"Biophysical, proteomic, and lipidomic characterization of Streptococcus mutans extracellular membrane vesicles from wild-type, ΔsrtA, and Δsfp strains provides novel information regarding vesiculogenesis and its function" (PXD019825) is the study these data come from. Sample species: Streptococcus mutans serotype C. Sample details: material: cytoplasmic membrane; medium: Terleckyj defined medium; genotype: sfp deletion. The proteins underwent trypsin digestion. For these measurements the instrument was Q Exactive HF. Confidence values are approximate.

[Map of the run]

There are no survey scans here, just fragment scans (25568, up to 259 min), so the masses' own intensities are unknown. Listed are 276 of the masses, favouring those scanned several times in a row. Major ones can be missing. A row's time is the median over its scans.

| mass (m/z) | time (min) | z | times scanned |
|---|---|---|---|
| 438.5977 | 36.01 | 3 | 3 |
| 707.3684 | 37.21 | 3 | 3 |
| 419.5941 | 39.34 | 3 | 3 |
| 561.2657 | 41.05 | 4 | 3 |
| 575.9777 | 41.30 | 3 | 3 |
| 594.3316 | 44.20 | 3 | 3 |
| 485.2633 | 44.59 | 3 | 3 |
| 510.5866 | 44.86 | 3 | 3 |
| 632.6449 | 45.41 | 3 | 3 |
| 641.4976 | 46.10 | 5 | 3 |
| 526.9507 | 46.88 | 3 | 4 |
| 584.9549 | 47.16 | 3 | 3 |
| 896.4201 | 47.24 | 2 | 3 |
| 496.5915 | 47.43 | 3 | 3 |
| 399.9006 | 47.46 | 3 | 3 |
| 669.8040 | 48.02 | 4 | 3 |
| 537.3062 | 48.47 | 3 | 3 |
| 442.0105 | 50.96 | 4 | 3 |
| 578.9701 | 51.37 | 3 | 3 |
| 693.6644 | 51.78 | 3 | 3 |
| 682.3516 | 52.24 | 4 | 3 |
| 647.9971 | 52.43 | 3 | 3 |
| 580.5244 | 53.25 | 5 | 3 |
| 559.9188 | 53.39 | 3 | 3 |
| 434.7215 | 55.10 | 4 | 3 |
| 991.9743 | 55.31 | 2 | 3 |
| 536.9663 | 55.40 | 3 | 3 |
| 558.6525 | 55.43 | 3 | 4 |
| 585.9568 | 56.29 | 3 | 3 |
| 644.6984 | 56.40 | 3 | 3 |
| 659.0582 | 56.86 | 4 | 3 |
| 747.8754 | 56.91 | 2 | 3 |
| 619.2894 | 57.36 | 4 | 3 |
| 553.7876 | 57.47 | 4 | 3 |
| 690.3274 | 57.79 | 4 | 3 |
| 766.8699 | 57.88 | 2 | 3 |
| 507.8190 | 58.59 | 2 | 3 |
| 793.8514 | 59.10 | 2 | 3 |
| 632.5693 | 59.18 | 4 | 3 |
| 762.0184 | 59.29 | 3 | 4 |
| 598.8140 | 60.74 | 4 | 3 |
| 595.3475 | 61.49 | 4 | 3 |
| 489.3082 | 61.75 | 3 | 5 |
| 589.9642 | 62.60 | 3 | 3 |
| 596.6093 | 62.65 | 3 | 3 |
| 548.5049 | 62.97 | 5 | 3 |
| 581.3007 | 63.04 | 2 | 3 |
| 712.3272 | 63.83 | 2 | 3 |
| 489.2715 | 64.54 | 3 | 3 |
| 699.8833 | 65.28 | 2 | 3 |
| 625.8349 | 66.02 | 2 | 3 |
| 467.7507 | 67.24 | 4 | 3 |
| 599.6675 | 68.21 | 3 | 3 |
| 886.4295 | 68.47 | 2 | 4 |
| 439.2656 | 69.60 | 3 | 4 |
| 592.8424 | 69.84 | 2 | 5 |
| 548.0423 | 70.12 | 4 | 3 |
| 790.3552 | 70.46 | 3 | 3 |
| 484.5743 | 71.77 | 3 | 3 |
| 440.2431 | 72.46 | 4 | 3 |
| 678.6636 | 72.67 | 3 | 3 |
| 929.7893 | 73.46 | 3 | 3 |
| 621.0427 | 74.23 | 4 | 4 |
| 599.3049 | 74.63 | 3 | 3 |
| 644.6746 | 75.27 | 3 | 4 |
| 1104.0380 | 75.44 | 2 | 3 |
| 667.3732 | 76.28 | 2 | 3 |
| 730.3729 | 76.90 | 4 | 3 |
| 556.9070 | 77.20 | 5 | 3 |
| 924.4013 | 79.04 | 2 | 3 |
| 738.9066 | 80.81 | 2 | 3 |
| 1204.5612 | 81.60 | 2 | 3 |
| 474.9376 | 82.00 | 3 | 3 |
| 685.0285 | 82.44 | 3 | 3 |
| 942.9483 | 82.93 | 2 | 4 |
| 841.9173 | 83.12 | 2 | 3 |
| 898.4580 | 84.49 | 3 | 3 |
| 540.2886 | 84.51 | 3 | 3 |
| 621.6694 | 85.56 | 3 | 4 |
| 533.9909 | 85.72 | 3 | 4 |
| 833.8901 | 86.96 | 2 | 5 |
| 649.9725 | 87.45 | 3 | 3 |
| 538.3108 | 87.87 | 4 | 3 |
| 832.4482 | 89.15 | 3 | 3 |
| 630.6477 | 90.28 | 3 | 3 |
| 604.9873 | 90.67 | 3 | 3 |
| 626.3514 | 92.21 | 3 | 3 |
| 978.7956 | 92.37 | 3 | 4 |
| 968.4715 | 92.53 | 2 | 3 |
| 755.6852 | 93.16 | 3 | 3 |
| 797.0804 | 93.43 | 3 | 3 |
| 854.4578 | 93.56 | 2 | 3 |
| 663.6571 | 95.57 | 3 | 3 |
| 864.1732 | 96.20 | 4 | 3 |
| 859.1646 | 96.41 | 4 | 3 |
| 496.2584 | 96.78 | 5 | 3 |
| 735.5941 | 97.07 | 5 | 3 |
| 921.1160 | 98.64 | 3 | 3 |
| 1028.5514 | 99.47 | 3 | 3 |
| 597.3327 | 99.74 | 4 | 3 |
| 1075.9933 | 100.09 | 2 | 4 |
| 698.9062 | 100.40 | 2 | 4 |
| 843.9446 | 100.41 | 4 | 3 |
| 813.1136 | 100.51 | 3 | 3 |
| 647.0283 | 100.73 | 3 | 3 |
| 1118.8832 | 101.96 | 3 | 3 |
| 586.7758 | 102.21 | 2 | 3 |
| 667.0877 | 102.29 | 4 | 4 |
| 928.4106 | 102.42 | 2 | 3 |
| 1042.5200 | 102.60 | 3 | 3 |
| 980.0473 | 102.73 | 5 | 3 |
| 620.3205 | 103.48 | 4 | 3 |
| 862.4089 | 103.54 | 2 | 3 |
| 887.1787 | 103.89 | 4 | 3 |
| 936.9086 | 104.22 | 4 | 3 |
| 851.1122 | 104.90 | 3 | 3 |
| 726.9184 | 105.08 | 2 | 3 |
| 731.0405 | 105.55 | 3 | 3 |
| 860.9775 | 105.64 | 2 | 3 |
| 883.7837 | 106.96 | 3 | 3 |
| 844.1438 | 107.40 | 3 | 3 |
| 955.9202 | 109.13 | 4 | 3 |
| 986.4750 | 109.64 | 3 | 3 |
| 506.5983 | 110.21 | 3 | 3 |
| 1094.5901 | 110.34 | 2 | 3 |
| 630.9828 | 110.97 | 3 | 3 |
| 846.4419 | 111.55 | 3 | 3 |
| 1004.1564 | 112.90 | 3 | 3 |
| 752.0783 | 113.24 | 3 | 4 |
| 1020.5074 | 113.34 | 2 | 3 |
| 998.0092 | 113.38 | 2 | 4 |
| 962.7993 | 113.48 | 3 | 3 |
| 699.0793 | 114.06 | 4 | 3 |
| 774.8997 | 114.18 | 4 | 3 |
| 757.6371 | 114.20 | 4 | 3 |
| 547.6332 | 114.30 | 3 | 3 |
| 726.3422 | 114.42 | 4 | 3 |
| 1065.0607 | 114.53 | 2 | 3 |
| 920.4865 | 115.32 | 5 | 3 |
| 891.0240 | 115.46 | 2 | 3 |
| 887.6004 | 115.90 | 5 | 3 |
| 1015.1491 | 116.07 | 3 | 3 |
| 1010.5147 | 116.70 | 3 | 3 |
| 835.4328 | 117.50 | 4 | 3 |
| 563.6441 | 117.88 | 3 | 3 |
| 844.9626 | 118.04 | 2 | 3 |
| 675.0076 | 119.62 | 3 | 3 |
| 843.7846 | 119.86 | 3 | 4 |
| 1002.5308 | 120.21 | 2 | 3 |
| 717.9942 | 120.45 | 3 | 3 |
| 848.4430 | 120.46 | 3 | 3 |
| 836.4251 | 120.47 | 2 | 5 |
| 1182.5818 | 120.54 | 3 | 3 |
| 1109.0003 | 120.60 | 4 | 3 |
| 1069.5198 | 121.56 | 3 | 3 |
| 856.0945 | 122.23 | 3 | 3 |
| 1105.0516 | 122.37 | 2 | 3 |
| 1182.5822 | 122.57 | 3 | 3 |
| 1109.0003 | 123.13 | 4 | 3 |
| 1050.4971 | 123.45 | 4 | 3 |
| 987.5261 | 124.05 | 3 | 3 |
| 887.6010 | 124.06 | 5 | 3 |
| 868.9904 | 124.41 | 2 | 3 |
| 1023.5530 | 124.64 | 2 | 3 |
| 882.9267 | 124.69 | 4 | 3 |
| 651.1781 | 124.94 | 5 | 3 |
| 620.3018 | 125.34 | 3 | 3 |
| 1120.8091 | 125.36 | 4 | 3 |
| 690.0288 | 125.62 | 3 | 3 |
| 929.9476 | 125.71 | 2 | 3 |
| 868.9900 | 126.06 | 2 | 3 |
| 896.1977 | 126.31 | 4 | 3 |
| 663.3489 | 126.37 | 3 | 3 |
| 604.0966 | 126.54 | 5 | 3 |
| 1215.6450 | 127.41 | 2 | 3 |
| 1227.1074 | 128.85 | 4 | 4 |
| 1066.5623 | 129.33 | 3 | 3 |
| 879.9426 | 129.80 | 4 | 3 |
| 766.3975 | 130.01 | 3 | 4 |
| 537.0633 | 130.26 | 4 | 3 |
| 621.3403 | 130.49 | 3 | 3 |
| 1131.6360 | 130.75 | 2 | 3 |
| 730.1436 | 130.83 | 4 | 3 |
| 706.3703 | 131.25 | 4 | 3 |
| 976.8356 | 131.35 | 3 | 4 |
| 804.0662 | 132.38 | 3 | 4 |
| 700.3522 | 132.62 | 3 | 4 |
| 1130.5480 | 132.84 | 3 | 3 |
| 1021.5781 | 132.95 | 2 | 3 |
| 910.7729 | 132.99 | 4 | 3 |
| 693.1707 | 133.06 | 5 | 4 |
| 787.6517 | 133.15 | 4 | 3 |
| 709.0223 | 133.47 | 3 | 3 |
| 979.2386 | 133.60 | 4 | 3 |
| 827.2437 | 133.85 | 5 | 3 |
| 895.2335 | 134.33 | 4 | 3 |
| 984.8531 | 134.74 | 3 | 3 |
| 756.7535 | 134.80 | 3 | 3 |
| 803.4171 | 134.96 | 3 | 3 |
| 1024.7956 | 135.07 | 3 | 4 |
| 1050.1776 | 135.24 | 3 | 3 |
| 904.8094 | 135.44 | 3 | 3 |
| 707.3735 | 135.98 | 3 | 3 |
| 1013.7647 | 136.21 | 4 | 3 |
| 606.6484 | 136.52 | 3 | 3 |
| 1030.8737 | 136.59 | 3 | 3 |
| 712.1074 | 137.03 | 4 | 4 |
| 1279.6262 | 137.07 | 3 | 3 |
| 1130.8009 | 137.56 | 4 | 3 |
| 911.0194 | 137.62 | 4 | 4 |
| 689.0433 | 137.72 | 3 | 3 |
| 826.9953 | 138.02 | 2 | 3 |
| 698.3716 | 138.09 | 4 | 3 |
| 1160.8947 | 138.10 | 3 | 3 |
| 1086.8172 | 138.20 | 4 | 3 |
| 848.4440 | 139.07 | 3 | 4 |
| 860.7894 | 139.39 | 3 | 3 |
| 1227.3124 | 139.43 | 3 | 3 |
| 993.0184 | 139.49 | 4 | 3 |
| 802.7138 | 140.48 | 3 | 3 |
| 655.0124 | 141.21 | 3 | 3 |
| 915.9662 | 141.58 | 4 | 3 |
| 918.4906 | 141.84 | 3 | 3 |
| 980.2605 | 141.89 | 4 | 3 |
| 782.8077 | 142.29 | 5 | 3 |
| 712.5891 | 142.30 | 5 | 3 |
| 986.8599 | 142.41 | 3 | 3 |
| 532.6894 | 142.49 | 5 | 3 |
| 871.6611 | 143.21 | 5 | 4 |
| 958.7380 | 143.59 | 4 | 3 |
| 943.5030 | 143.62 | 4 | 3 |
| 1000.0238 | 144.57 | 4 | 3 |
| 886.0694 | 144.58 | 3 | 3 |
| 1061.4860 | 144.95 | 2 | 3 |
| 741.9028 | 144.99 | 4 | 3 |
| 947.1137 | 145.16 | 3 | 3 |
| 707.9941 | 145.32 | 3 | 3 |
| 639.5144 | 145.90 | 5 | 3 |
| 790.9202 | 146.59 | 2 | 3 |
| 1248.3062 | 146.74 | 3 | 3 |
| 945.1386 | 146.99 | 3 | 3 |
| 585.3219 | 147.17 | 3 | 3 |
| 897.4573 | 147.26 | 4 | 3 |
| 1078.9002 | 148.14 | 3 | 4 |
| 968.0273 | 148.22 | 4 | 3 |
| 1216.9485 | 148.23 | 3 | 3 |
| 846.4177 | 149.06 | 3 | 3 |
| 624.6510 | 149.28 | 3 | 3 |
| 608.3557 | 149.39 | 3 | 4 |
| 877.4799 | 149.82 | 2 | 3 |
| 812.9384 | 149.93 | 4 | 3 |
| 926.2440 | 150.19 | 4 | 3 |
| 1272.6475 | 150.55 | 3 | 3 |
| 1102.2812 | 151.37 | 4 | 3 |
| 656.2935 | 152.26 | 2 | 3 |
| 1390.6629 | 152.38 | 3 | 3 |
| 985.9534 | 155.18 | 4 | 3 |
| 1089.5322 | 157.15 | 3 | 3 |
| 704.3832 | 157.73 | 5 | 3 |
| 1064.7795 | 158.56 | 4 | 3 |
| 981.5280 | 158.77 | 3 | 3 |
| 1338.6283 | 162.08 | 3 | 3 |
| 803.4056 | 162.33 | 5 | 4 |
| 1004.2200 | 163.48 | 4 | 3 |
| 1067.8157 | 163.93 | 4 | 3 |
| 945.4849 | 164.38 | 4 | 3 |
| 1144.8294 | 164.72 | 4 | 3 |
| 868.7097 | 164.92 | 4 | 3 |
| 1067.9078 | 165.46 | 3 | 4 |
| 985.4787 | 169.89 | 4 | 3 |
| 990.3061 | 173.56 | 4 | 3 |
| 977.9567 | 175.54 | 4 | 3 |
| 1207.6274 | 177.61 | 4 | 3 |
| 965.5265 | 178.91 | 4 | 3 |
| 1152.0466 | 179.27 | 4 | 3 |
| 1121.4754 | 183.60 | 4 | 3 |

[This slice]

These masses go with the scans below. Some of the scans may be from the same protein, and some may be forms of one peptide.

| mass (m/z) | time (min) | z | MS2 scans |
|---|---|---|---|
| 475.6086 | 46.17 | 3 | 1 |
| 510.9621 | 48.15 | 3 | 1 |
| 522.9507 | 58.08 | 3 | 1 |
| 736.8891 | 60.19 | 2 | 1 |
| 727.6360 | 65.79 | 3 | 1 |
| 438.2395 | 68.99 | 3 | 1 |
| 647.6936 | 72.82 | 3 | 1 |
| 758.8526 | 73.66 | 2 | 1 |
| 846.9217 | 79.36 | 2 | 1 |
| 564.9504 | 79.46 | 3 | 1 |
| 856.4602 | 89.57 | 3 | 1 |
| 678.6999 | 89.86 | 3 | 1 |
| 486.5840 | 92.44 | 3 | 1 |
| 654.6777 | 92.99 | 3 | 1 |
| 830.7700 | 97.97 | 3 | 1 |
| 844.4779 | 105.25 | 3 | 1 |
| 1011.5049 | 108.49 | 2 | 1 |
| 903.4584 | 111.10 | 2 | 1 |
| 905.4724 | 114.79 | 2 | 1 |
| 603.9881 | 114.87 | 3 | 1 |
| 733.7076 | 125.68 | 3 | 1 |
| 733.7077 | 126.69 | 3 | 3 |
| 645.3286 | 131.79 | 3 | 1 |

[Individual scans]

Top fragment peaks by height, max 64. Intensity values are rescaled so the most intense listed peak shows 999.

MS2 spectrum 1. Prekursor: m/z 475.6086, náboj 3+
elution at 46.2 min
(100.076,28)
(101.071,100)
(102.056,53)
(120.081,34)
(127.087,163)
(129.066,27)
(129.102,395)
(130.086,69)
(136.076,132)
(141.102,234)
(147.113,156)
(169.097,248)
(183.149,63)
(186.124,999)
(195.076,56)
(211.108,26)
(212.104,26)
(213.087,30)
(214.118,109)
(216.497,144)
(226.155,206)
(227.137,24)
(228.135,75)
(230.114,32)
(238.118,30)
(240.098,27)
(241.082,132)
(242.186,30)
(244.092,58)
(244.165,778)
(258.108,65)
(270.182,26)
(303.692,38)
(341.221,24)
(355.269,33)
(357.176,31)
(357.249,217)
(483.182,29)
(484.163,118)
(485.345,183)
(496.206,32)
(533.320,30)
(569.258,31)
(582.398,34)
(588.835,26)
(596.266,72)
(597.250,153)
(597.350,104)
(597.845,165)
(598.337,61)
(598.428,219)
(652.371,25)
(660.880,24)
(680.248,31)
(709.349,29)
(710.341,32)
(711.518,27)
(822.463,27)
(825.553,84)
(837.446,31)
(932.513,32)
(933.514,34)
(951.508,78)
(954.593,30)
Best hit: NVQEENIIKLPK
Estimated confidence: almost certain
Source protein: CRISPR-associated endonuclease Cas9 (cas9, Q8DTE3)
Peak assignments: 147.113 y1, 244.165 y2, 357.249 y3, 485.345 y4, 598.428 y5, 711.518 y6, 825.553 y7, 954.593 y8, 214.118 b2, 129.102 y1-H2O, 130.086 y1-NH3, 226.155 y2-H2O, 227.137 y2-NH3, 533.320 y9-H2O++, 597.350 y10-H2O++, 597.845 y10-NH3++, 186.124 a2, 228.135 internal VQ, 230.114 internal QE-CO, 240.098 internal QE-H2O, 242.186 internal IK, 244.092 internal EN, 258.108 internal QE, 355.269 internal IIK, 357.176 internal VQE, 101.071 immonium Q, 102.056 immonium E

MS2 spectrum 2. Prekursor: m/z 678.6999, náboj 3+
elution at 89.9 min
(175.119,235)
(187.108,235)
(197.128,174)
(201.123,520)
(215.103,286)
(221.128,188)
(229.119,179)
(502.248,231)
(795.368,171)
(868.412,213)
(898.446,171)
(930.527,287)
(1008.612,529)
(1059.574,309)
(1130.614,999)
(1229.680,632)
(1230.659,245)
Best hit: VDTFGTALVAESKLEQAVR
Estimated confidence: highly likely
Source protein: S-adenosylmethionine synthase (metK, Q8DT23)
Peak assignments: 175.119 y1, 930.527 y8, 1059.574 y9, 1130.614 y10, 1229.680 y11, 215.103 b2, 187.108 a2

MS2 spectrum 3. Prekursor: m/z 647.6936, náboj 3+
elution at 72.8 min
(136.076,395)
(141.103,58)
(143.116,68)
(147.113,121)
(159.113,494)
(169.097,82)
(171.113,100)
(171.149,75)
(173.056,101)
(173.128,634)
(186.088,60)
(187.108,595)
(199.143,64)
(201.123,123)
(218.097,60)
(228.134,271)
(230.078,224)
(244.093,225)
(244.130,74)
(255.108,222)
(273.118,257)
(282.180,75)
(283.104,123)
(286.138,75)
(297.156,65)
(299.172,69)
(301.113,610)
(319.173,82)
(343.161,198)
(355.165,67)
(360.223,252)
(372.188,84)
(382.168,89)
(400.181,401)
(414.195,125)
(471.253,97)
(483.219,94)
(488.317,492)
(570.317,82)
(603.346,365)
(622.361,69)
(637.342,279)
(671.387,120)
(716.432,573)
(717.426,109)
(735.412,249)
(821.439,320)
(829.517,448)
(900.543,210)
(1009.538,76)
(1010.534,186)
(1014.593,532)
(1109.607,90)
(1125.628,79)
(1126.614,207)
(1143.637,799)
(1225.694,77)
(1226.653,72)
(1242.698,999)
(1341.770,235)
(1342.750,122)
Best hit: VSIGDGAVVENAILDKNVK
Estimated confidence: almost certain
Source protein: Glycogen biosynthesis protein GlgD (glgD, Q8DT54)
Peak assignments: 147.113 y1, 360.223 y3, 488.317 y4, 603.346 y5, 716.432 y6, 829.517 y7, 900.543 y8, 1014.593 y9, 1143.637 y10, 1242.698 y11, 1341.770 y12, 671.387 y12++, 735.412 y14++, 821.439 y16++, 187.108 b2, 1125.628 y10-H2O, 1126.614 y10-NH3, 1225.694 y11-NH3, 169.097 b2-H2O, 282.180 b3-H2O, 159.113 a2, 143.116 internal IG-CO, 171.113 internal IG, 171.149 internal VV-CO, 173.056 internal GD, 173.128 internal SI-CO, 186.088 internal NA, 199.143 internal VV, 201.123 internal SI, 228.134 internal GAV, 230.078 internal GDG, 244.093 internal EN, 244.130 internal DK, 286.138 internal IGD, 299.172 internal NAI, 301.113 internal GDGA, 343.161 internal VEN, 414.195 internal VENA, 471.253 internal LDKN

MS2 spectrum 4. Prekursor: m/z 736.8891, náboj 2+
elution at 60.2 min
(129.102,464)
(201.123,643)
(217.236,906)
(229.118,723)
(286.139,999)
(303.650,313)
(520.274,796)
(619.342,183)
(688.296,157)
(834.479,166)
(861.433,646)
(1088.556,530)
Best hit: DLGVNLNQVSGTGAK
Estimated confidence: highly likely
Source protein: Dihydrolipoamide acetyltransferase component of pyruvate dehydrogenase complex (IGS65_008300, A0AAX1K1P2)
Peak assignments: 520.274 y6, 619.342 y7, 861.433 y9, 1088.556 y11, 229.118 b2, 286.139 b3, 129.102 y1-H2O, 201.123 a2

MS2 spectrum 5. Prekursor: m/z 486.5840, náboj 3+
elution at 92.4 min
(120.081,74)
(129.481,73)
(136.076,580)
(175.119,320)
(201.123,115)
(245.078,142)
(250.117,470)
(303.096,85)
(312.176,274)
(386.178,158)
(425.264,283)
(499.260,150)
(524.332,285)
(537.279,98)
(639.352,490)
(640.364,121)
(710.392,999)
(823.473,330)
Best hit: NYEDLIADVIHR
Estimated confidence: almost certain
Source protein: UDP-N-acetylenolpyruvoylglucosamine reductase (murB, Q8DUF8)
Peak assignments: 175.119 y1, 312.176 y2, 425.264 y3, 524.332 y4, 639.352 y5, 710.392 y6, 823.473 y7, 250.117 a2, 245.078 internal ED, 136.076 immonium Y

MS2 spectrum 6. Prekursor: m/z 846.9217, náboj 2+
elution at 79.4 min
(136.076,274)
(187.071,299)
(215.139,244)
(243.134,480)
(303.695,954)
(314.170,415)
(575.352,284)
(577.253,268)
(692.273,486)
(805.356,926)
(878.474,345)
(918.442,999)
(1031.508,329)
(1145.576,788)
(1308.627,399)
Best hit: IEAAYNLLLDNC[Carbamidomethyl]QR
Estimated confidence: almost certain
Source protein: DNA methylase adenine-specific domain-containing protein (SMU_1979c, Q8DS56)
Peak assignments: 577.253 y4, 692.273 y5, 805.356 y6, 918.442 y7, 1145.576 y9, 1308.627 y10, 243.134 b2, 314.170 b3, 215.139 a2, 136.076 immonium Y

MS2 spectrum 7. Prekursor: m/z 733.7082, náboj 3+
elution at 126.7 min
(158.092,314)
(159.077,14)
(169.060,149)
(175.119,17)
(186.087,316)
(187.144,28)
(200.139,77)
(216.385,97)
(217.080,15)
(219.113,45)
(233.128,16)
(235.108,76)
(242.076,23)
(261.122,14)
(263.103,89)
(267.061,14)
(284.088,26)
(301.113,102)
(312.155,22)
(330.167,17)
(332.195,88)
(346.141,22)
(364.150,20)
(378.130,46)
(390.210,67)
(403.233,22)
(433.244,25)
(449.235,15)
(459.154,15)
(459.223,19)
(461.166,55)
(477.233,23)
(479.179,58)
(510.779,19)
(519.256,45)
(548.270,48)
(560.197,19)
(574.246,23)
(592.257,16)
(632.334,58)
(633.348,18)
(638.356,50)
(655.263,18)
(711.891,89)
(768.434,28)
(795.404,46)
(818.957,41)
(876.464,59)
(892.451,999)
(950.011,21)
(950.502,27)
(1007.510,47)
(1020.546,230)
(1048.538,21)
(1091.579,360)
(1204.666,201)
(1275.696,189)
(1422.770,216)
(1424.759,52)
Best hit: NADFDTIFALAKPYLESAGR
Estimated confidence: almost certain
Source protein: Glutamate--tRNA ligase (gltX, Q8DVX9)
Peak assignments: 175.119 y1, 390.210 y4, 519.256 y5, 632.334 y6, 795.404 y7, 892.451 y8, 1020.546 y9, 510.779 y9++, 1091.579 y10, 1204.666 y11, 1275.696 y12, 638.356 y12++, 1422.770 y13, 711.891 y13++, 768.434 y14++, 818.957 y15++, 876.464 y16++, 950.011 y17++, 1007.510 y18++, 186.087 b2, 301.113 b3, 169.060 b2-NH3, 284.088 b3-NH3, 158.092 a2, 159.077 internal SA, 200.139 internal AK, 217.080 internal DT, 219.113 internal FA, 233.128 internal PY-CO, 235.108 internal DF-CO, 261.122 internal PY, 263.103 internal DF, 312.155 internal DTI-H2O, 330.167 internal DTI, 332.195 internal IFA, 346.141 internal FDT-H2O, 364.150 internal FDT, 378.130 internal DFD, 403.233 internal FALA, 433.244 internal TIFA, 477.233 internal FDTI, 479.179 internal DFDT

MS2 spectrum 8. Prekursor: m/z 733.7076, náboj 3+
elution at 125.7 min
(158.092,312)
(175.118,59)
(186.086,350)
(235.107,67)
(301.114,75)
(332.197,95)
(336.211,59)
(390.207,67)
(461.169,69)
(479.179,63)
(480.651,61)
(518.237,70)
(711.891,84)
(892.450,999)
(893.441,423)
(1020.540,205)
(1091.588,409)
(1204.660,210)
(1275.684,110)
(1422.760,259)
Same precursor as scan 7. The peaks in common include scan 7's y4, y8, y9, y10, y11, y12, y13 and y13++.
Best hit: NADFDTIFALAKPYLESAGR
Estimated confidence: almost certain
Source protein: Glutamate--tRNA ligase (gltX, Q8DVX9)
Peak assignments: 175.118 y1, 390.207 y4, 892.450 y8, 1020.540 y9, 1091.588 y10, 1204.660 y11, 1275.684 y12, 1422.760 y13, 711.891 y13++, 186.086 b2, 301.114 b3, 158.092 a2, 332.197 internal IFA

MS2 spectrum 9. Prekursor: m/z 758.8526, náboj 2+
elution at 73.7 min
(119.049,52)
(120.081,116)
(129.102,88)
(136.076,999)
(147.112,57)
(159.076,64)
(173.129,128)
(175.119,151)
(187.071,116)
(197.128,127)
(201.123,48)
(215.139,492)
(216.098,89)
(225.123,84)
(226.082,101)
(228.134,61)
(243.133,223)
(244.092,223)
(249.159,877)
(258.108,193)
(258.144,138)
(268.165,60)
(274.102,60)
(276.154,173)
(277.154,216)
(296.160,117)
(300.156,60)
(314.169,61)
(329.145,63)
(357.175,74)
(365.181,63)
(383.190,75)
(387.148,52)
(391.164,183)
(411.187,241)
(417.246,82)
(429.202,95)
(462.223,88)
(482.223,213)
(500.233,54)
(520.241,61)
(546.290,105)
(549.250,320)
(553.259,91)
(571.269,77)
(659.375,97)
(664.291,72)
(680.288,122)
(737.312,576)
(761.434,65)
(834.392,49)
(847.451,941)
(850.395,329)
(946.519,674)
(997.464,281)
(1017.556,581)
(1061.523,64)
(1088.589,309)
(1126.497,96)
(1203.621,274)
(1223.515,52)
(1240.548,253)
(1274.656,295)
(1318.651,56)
Best hit: YINEFLGMSADEK
Estimated confidence: almost certain
Source protein: Glutamate--tRNA ligase (gltX, Q8DVX9)
Peak assignments: 147.112 y1, 276.154 y2, 462.223 y4, 549.250 y5, 680.288 y6, 737.312 y7, 850.395 y8, 997.464 y9, 1126.497 y10, 1240.548 y11, 277.154 b2, 520.241 b4, 129.102 y1-H2O, 258.144 y2-H2O, 1223.515 y11-NH3, 249.159 a2, 274.102 internal SAD, 357.175 internal INE, 120.081 immonium F, 136.076 immonium Y
Probably co-isolated: ELADAAVSTIEIER, charge 2, m/z 758.89; its peaks: 175.119 y1, 243.133 b2, 314.169 b3, 417.246 y3, 500.233 b5, 546.290 y4, 571.269 b6, 659.375 y5, 847.451 y7, 946.519 y8, 1017.556 y9, 1088.589 y10, 1203.621 y11, 1274.656 y12

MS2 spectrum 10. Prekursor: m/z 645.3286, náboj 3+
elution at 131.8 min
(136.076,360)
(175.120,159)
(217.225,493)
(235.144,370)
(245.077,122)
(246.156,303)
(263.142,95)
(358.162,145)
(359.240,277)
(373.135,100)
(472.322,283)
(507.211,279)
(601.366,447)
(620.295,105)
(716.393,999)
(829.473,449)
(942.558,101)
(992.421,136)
Best hit: YVEDIQEDLLDELLAR
Estimated confidence: almost certain
Source protein: Type II toxin-antitoxin system PemK/MazF family toxin (IGS65_008495, A0AAX1K277)
Peak assignments: 175.120 y1, 246.156 y2, 359.240 y3, 472.322 y4, 601.366 y5, 716.393 y6, 829.473 y7, 942.558 y8, 263.142 b2, 507.211 b4, 620.295 b5, 992.421 b8, 235.144 a2, 245.077 internal ED, 358.162 internal EDI, 373.135 internal QED, 136.076 immonium Y

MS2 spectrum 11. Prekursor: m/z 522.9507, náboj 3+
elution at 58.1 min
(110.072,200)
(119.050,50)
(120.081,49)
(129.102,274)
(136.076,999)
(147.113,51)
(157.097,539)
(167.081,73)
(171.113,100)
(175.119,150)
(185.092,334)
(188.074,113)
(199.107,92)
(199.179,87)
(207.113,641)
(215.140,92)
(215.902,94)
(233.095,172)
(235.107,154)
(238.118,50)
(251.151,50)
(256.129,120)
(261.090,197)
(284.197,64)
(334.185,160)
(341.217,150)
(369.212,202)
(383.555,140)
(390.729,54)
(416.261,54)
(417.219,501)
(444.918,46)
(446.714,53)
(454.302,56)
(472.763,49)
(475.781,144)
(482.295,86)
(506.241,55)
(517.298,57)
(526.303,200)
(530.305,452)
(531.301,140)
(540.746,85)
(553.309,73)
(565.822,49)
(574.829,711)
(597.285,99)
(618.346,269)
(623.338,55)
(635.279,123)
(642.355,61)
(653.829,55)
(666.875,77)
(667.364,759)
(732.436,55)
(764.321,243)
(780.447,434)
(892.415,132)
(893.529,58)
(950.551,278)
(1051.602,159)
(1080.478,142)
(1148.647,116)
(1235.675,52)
Best hit: YAPSPTGLLHIGNAR
Estimated confidence: almost certain
Source protein: Glutamate--tRNA ligase (gltX, Q8DVX9)
Peak assignments: 175.119 y1, 417.219 y4, 530.305 y5, 667.364 y6, 334.185 y6++, 780.447 y7, 390.729 y7++, 893.529 y8, 950.551 y9, 475.781 y9++, 1051.602 y10, 526.303 y10++, 1148.647 y11, 574.829 y11++, 1235.675 y12, 618.346 y12++, 666.875 y13++, 444.918 y13+++, 235.107 b2, 517.298 y10-H2O++, 565.822 y11-H2O++, 207.113 a2, 157.097 internal PS-CO, 167.081 internal PS-H2O, 171.113 internal GL, 185.092 internal PS, 199.107 internal PT, 238.118 internal APS-H2O, 251.151 internal LH, 256.129 internal APS, 284.197 internal GLL, 369.212 internal PTGL, 482.295 internal PTGLL, 110.072 immonium H, 136.076 immonium Y

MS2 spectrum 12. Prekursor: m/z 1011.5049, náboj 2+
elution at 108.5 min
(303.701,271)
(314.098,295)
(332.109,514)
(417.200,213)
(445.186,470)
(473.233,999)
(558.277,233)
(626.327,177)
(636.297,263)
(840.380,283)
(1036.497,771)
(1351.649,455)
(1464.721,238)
Best hit: ESDIIISDLPVGFYPNDK
Estimated confidence: highly likely
Source protein: DNA methylase adenine-specific domain-containing protein (SMU_1979c, Q8DS56)
Peak assignments: 473.233 y4, 636.297 y5, 840.380 y7, 1036.497 y9, 1351.649 y12, 1464.721 y13, 332.109 b3, 445.186 b4, 558.277 b5, 314.098 b3-H2O

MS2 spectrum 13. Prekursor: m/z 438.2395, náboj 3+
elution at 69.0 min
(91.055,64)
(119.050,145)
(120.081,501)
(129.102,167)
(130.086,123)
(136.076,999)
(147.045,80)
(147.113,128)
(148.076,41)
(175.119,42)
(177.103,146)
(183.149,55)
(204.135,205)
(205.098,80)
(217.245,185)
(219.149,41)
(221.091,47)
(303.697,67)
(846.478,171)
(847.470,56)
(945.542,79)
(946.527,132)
Best hit: YGFVLRFPEGK
Estimated confidence: almost certain
Source protein: D-alanyl-D-alanine carboxypeptidase family protein (IGS65_008015, A0A0A8K896)
Peak assignments: 147.113 y1, 204.135 y2, 846.478 y7, 945.542 y8, 221.091 b2, 129.102 y1-H2O, 130.086 y1-NH3, 177.103 internal GF-CO, 205.098 internal GF, 120.081 immonium F, 136.076 immonium Y

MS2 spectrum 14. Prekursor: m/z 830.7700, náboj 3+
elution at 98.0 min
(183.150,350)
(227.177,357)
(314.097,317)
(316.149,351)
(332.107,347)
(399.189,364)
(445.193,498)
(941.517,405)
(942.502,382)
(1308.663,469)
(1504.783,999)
Relative to scan 12, this peptide measures about 468.29 Da heavier. The peaks in common include that scan's b3 and b4. Moved by the same mass: that scan's y4 to 941.517 (y8 here), y7 to 1308.663 (y11 here), y9 to 1504.783 (y13 here).
Best hit: ESDIIISDLPVGFYPNDKIAQR
Estimated confidence: about even
Source protein: DNA methylase adenine-specific domain-containing protein (SMU_1979c, Q8DS56), if the peptide is right
Peak assignments: 941.517 y8, 1308.663 y11, 1504.783 y13, 332.107 b3, 445.193 b4, 314.097 b3-H2O, 227.177 internal II, 316.149 internal SDI

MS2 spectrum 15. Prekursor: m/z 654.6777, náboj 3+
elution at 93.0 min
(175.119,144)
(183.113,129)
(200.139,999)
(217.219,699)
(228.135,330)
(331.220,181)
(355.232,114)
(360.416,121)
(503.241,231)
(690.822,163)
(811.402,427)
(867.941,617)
Best hit: NLLGALLFDSGNTAEDRR
Estimated confidence: highly likely
Source protein: CRISPR-associated endonuclease Cas9 (cas9, Q8DTE3)
Peak assignments: 175.119 y1, 331.220 y2, 503.241 y9++, 690.822 y12++, 811.402 y15++, 867.941 y16++, 228.135 b2, 200.139 a2, 355.232 internal LLGA

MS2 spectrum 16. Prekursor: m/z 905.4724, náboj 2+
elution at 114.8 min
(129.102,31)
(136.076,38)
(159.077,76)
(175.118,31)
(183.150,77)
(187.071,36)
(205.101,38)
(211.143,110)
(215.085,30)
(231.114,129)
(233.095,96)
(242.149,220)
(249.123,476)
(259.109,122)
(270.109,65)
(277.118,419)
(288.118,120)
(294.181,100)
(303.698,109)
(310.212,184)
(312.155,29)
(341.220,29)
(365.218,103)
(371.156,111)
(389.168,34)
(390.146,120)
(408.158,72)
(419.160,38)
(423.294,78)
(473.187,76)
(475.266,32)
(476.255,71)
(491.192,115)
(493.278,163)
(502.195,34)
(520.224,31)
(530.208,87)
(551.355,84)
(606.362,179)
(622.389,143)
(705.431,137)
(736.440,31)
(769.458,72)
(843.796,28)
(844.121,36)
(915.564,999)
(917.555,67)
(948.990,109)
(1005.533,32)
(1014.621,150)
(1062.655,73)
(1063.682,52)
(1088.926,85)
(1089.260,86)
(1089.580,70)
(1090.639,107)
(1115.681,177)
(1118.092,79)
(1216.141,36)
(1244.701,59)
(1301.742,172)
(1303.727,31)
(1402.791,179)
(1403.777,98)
Best hit: EFMTGETVPIVLQAFK
Estimated confidence: almost certain
Source protein: a variant or close relative of Glutamate--tRNA ligase (gltX, Q8DVX9)
Peak assignments: 294.181 y2, 365.218 y3, 493.278 y4, 606.362 y5, 705.431 y6, 915.564 y8, 1115.681 y10, 1301.742 y12, 1402.791 y13, 277.118 b2, 408.158 b3, 129.102 y1-H2O, 475.266 y4-H2O, 476.255 y4-NH3, 259.109 b2-H2O, 390.146 b3-H2O, 491.192 b4-H2O, 249.123 a2, 159.077 internal TG, 183.150 internal PI-CO, 187.071 internal GE, 205.101 internal MT-CO, 211.143 internal PI, 215.085 internal MT-H2O, 233.095 internal MT, 242.149 internal LQ, 270.109 internal TGE-H2O, 288.118 internal TGE, 310.212 internal VPI, 341.220 internal VLQ, 389.168 internal TGET, 419.160 internal MTGE, 423.294 internal PIVL, 551.355 internal PIVLQ, 622.389 internal PIVLQA

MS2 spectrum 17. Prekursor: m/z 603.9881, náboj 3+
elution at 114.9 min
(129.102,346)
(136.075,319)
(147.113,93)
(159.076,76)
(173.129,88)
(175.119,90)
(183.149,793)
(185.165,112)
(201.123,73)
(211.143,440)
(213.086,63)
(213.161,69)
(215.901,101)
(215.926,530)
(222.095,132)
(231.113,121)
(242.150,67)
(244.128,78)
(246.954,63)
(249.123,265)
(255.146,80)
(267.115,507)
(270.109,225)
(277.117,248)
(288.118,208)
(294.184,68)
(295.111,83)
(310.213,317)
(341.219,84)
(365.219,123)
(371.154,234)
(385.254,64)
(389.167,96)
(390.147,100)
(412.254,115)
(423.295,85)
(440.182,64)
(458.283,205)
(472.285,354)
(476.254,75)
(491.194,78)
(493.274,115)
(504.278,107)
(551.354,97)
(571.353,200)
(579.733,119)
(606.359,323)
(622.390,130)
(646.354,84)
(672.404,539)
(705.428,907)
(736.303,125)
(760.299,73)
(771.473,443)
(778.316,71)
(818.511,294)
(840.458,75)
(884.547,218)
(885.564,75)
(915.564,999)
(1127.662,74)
The same neutral mass as scan 16, at another charge and at about the same time. Recurring here: that scan's b2, y2, y3, y4, y5, y6 and y8.
Best hit: EFMTGETVPIVLQAFK
Estimated confidence: almost certain
Source protein: a variant or close relative of Glutamate--tRNA ligase (gltX, Q8DVX9)
Peak assignments: 147.113 y1, 294.184 y2, 365.219 y3, 493.274 y4, 606.359 y5, 705.428 y6, 818.511 y7, 915.564 y8, 458.283 y8++, 277.117 b2, 129.102 y1-H2O, 476.254 y4-NH3, 390.147 b3-H2O, 491.194 b4-H2O, 778.316 b7-H2O, 249.123 a2, 270.109 internal TGE-H2O, 288.118 internal TGE, 310.213 internal VPI, 341.219 internal VLQ, 389.167 internal TGET, 412.254 internal VLQA, 423.295 internal PIVL, 551.354 internal PIVLQ, 622.390 internal PIVLQA
Probably co-isolated: MYEFLDKLVTVSLPR, charge 3, m/z 604.33; its peaks: 175.119 y1, 295.111 b2, 385.254 y3, 472.285 y4, 571.353 y5, 672.404 y6, 771.473 y7

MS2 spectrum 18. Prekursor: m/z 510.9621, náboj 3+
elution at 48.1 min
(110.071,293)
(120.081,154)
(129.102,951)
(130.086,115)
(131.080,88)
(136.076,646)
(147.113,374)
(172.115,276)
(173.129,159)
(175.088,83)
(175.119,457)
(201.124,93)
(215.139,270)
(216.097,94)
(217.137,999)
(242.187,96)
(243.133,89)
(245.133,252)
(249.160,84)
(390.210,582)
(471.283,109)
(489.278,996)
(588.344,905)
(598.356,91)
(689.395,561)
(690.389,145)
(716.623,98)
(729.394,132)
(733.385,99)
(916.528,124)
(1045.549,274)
Best hit: MILKENLTVVSQR
Estimated confidence: almost certain
Source protein: Dihydroorotate dehydrogenase B (NAD(+)), electron transfer subunit (pyrK, Q8DTU9)
Peak assignments: 175.119 y1, 390.210 y3, 489.278 y4, 588.344 y5, 689.395 y6, 916.528 y8, 1045.549 y9, 245.133 b2, 729.394 b6, 217.137 a2, 173.129 internal TV-CO, 201.124 internal TV, 215.139 internal LT, 216.097 internal SQ, 242.187 internal LK

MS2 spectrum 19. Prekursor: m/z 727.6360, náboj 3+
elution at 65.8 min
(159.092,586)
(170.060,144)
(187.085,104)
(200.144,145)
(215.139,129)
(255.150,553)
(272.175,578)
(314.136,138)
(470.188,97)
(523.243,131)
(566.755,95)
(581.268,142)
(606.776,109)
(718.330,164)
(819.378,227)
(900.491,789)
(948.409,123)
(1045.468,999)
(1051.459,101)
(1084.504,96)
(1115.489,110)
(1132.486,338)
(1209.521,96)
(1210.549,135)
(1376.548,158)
Best hit: WLGM[Oxidation]DWDESPETHENYR
Estimated confidence: highly likely
Source protein: Glutamate--tRNA ligase (gltX, Q8DVX9)
Peak assignments: 581.268 y4, 718.330 y5, 819.378 y6, 948.409 y7, 1045.468 y8, 523.243 y8++, 1132.486 y9, 566.755 y9++, 1376.548 y11, 1115.489 y9-NH3, 272.175 a2, 314.136 internal ESP, 159.092 immonium W

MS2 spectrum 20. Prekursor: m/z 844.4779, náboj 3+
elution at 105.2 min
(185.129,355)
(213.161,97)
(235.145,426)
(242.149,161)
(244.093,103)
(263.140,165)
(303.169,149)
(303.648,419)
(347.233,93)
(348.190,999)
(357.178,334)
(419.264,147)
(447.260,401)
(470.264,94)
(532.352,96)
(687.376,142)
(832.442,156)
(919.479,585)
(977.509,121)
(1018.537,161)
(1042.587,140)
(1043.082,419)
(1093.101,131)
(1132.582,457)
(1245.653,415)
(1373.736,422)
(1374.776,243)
Best hit: unknown
Part of the spectrum fits: ALYVLQDAGLIKLNVSGDELATVK, charge 3, m/z 844.14; its peaks: 185.129 b2, 348.190 b3, 447.260 b4, 832.442 y8, 919.479 y9, 1018.537 y10, 1132.582 y11

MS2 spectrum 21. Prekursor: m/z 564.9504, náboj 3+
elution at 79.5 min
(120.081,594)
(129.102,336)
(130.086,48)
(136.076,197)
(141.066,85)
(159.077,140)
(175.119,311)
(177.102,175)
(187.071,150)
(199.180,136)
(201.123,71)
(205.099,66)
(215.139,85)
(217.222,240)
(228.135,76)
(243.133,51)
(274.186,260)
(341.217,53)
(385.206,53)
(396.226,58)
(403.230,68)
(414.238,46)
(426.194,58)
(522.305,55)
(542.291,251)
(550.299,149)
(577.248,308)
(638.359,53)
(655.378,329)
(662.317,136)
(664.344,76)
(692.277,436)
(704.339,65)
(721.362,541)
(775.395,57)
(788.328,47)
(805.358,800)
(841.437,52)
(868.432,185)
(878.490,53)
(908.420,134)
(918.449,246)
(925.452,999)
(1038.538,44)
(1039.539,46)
The same neutral mass as scan 6, at another charge and at about the same time. The peaks in common include scan 6's b2, y4, y5, y6 and y7.
Best hit: IEAAYNLLLDNC[Carbamidomethyl]QR
Estimated confidence: almost certain
Source protein: DNA methylase adenine-specific domain-containing protein (SMU_1979c, Q8DS56)
Peak assignments: 175.119 y1, 577.248 y4, 692.277 y5, 805.358 y6, 918.449 y7, 243.133 b2, 385.206 b4, 662.317 b6, 775.395 b7, 788.328 y6-NH3, 215.139 a2, 341.217 internal NLL, 136.076 immonium Y
Probably co-isolated: GEKVQLIGFGNFEVR, charge 3, m/z 564.97; its peaks: 187.071 b2, 274.186 y2, 403.230 y3, 542.291 b5, 550.299 y4, 655.378 b6, 664.344 y5, 721.362 y6, 868.432 y7, 925.452 y8, 1038.538 y9

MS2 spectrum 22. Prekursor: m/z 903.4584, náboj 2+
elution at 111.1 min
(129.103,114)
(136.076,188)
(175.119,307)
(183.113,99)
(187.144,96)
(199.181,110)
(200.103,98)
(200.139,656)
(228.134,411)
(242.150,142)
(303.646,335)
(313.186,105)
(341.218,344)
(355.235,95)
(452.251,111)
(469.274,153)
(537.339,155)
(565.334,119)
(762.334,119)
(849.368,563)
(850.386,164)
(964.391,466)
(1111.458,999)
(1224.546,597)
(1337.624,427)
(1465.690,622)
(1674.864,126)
Best hit: NLLGALLFDSGNTAEDR
Estimated confidence: almost certain
Source protein: CRISPR-associated endonuclease Cas9 (cas9, Q8DTE3)
Peak assignments: 175.119 y1, 762.334 y7, 849.368 y8, 964.391 y9, 1111.458 y10, 1224.546 y11, 1337.624 y12, 1465.690 y14, 228.134 b2, 341.218 b3, 469.274 b5, 452.251 b5-NH3, 565.334 b6-NH3, 200.139 a2, 242.150 internal LGA, 355.235 internal LLGA

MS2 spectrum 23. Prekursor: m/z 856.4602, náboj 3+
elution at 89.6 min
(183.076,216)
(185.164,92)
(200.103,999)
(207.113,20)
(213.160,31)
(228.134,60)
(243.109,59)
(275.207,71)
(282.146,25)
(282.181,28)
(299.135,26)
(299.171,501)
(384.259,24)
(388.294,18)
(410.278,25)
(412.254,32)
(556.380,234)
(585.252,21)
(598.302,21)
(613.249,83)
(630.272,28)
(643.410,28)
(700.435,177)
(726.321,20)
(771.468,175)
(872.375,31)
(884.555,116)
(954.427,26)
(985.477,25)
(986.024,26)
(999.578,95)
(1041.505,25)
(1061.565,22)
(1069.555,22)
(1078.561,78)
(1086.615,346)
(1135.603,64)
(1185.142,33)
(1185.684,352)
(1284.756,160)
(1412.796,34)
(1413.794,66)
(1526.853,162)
Best hit: AQVIGETDNLNQVVSDIAGSPAIKK
Estimated confidence: almost certain
Source protein: CRISPR-associated endonuclease Cas9 (cas9, Q8DTE3)
Peak assignments: 275.207 y2, 388.294 y3, 556.380 y5, 643.410 y6, 700.435 y7, 771.468 y8, 884.555 y9, 999.578 y10, 1086.615 y11, 1185.684 y12, 1284.756 y13, 1412.796 y14, 1526.853 y15, 1078.561 y21++, 200.103 b2, 299.171 b3, 412.254 b4, 1069.555 y21-H2O++, 183.076 b2-NH3, 282.146 b3-NH3, 384.259 a4, 185.164 internal VI-CO, 213.160 internal VI, 228.134 internal QV, 243.109 internal NQ, 282.181 internal PAI, 410.278 internal PAIK

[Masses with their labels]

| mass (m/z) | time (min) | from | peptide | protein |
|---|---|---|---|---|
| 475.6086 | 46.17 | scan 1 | NVQEENIIKLPK | cas9 |
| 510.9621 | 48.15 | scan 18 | MILKENLTVVSQR | pyrK |
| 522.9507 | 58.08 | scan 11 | YAPSPTGLLHIGNAR | gltX |
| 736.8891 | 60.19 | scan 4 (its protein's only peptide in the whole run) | DLGVNLNQVSGTGAK | Dihydrolipoamide acetyltransferase component of pyruvate dehydrogenase complex (A0AAX1K1P2) (rests on one peptide) |
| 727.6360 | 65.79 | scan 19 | WLGM[Oxidation]DWDESPETHENYR | gltX |
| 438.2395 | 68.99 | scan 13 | YGFVLRFPEGK | D-alanyl-D-alanine carboxypeptidase family protein (A0A0A8K896) |
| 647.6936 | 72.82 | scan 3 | VSIGDGAVVENAILDKNVK | glgD |
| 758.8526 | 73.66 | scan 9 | YINEFLGMSADEK | gltX |
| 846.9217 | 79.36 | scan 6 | IEAAYNLLLDNC[Carbamidomethyl]QR | DNA methylase adenine-specific domain-containing protein (Q8DS56) |
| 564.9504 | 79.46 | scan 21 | IEAAYNLLLDNC[Carbamidomethyl]QR | DNA methylase adenine-specific domain-containing protein (Q8DS56) |
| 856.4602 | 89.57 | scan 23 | AQVIGETDNLNQVVSDIAGSPAIKK | cas9 |
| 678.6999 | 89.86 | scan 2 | VDTFGTALVAESKLEQAVR | metK |
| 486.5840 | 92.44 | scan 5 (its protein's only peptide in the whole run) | NYEDLIADVIHR | murB (rests on one peptide) |
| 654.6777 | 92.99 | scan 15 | NLLGALLFDSGNTAEDRR | cas9 |
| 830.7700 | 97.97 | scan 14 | ESDIIISDLPVGFYPNDKIAQR (uncertain) | DNA methylase adenine-specific domain-containing protein (Q8DS56), if the peptide is right |
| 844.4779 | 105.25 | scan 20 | unknown | - |
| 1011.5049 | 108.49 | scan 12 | ESDIIISDLPVGFYPNDK | DNA methylase adenine-specific domain-containing protein (Q8DS56) |
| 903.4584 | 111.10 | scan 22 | NLLGALLFDSGNTAEDR | cas9 |
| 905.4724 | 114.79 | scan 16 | EFMTGETVPIVLQAFK | a variant or close relative of gltX |
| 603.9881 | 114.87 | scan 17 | EFMTGETVPIVLQAFK | a variant or close relative of gltX |
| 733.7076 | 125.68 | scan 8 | NADFDTIFALAKPYLESAGR | gltX |
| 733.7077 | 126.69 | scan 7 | NADFDTIFALAKPYLESAGR | gltX |
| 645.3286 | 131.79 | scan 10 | YVEDIQEDLLDELLAR | Type II toxin-antitoxin system PemK/MazF family toxin (A0AAX1K277) |

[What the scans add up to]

- Scans 1, 15, 22 and 23: 4 peptides of CRISPR-associated endonuclease Cas9 (cas9, Q8DTE3). These scans cover residues 46-63, 712-736 and 1171-1182 of its 1345 residues.
- Scans 6, 12 and 21: 2 peptides of DNA methylase adenine-specific domain-containing protein (SMU_1979c, Q8DS56). These scans cover residues 6-19 and 176-193 of its 317 residues. Scan 14 may belong here too.
- Scans 7, 8, 9, 11, 16, 17 and 19: 5 peptides of Glutamate--tRNA ligase (gltX, Q8DVX9) or of its close relatives.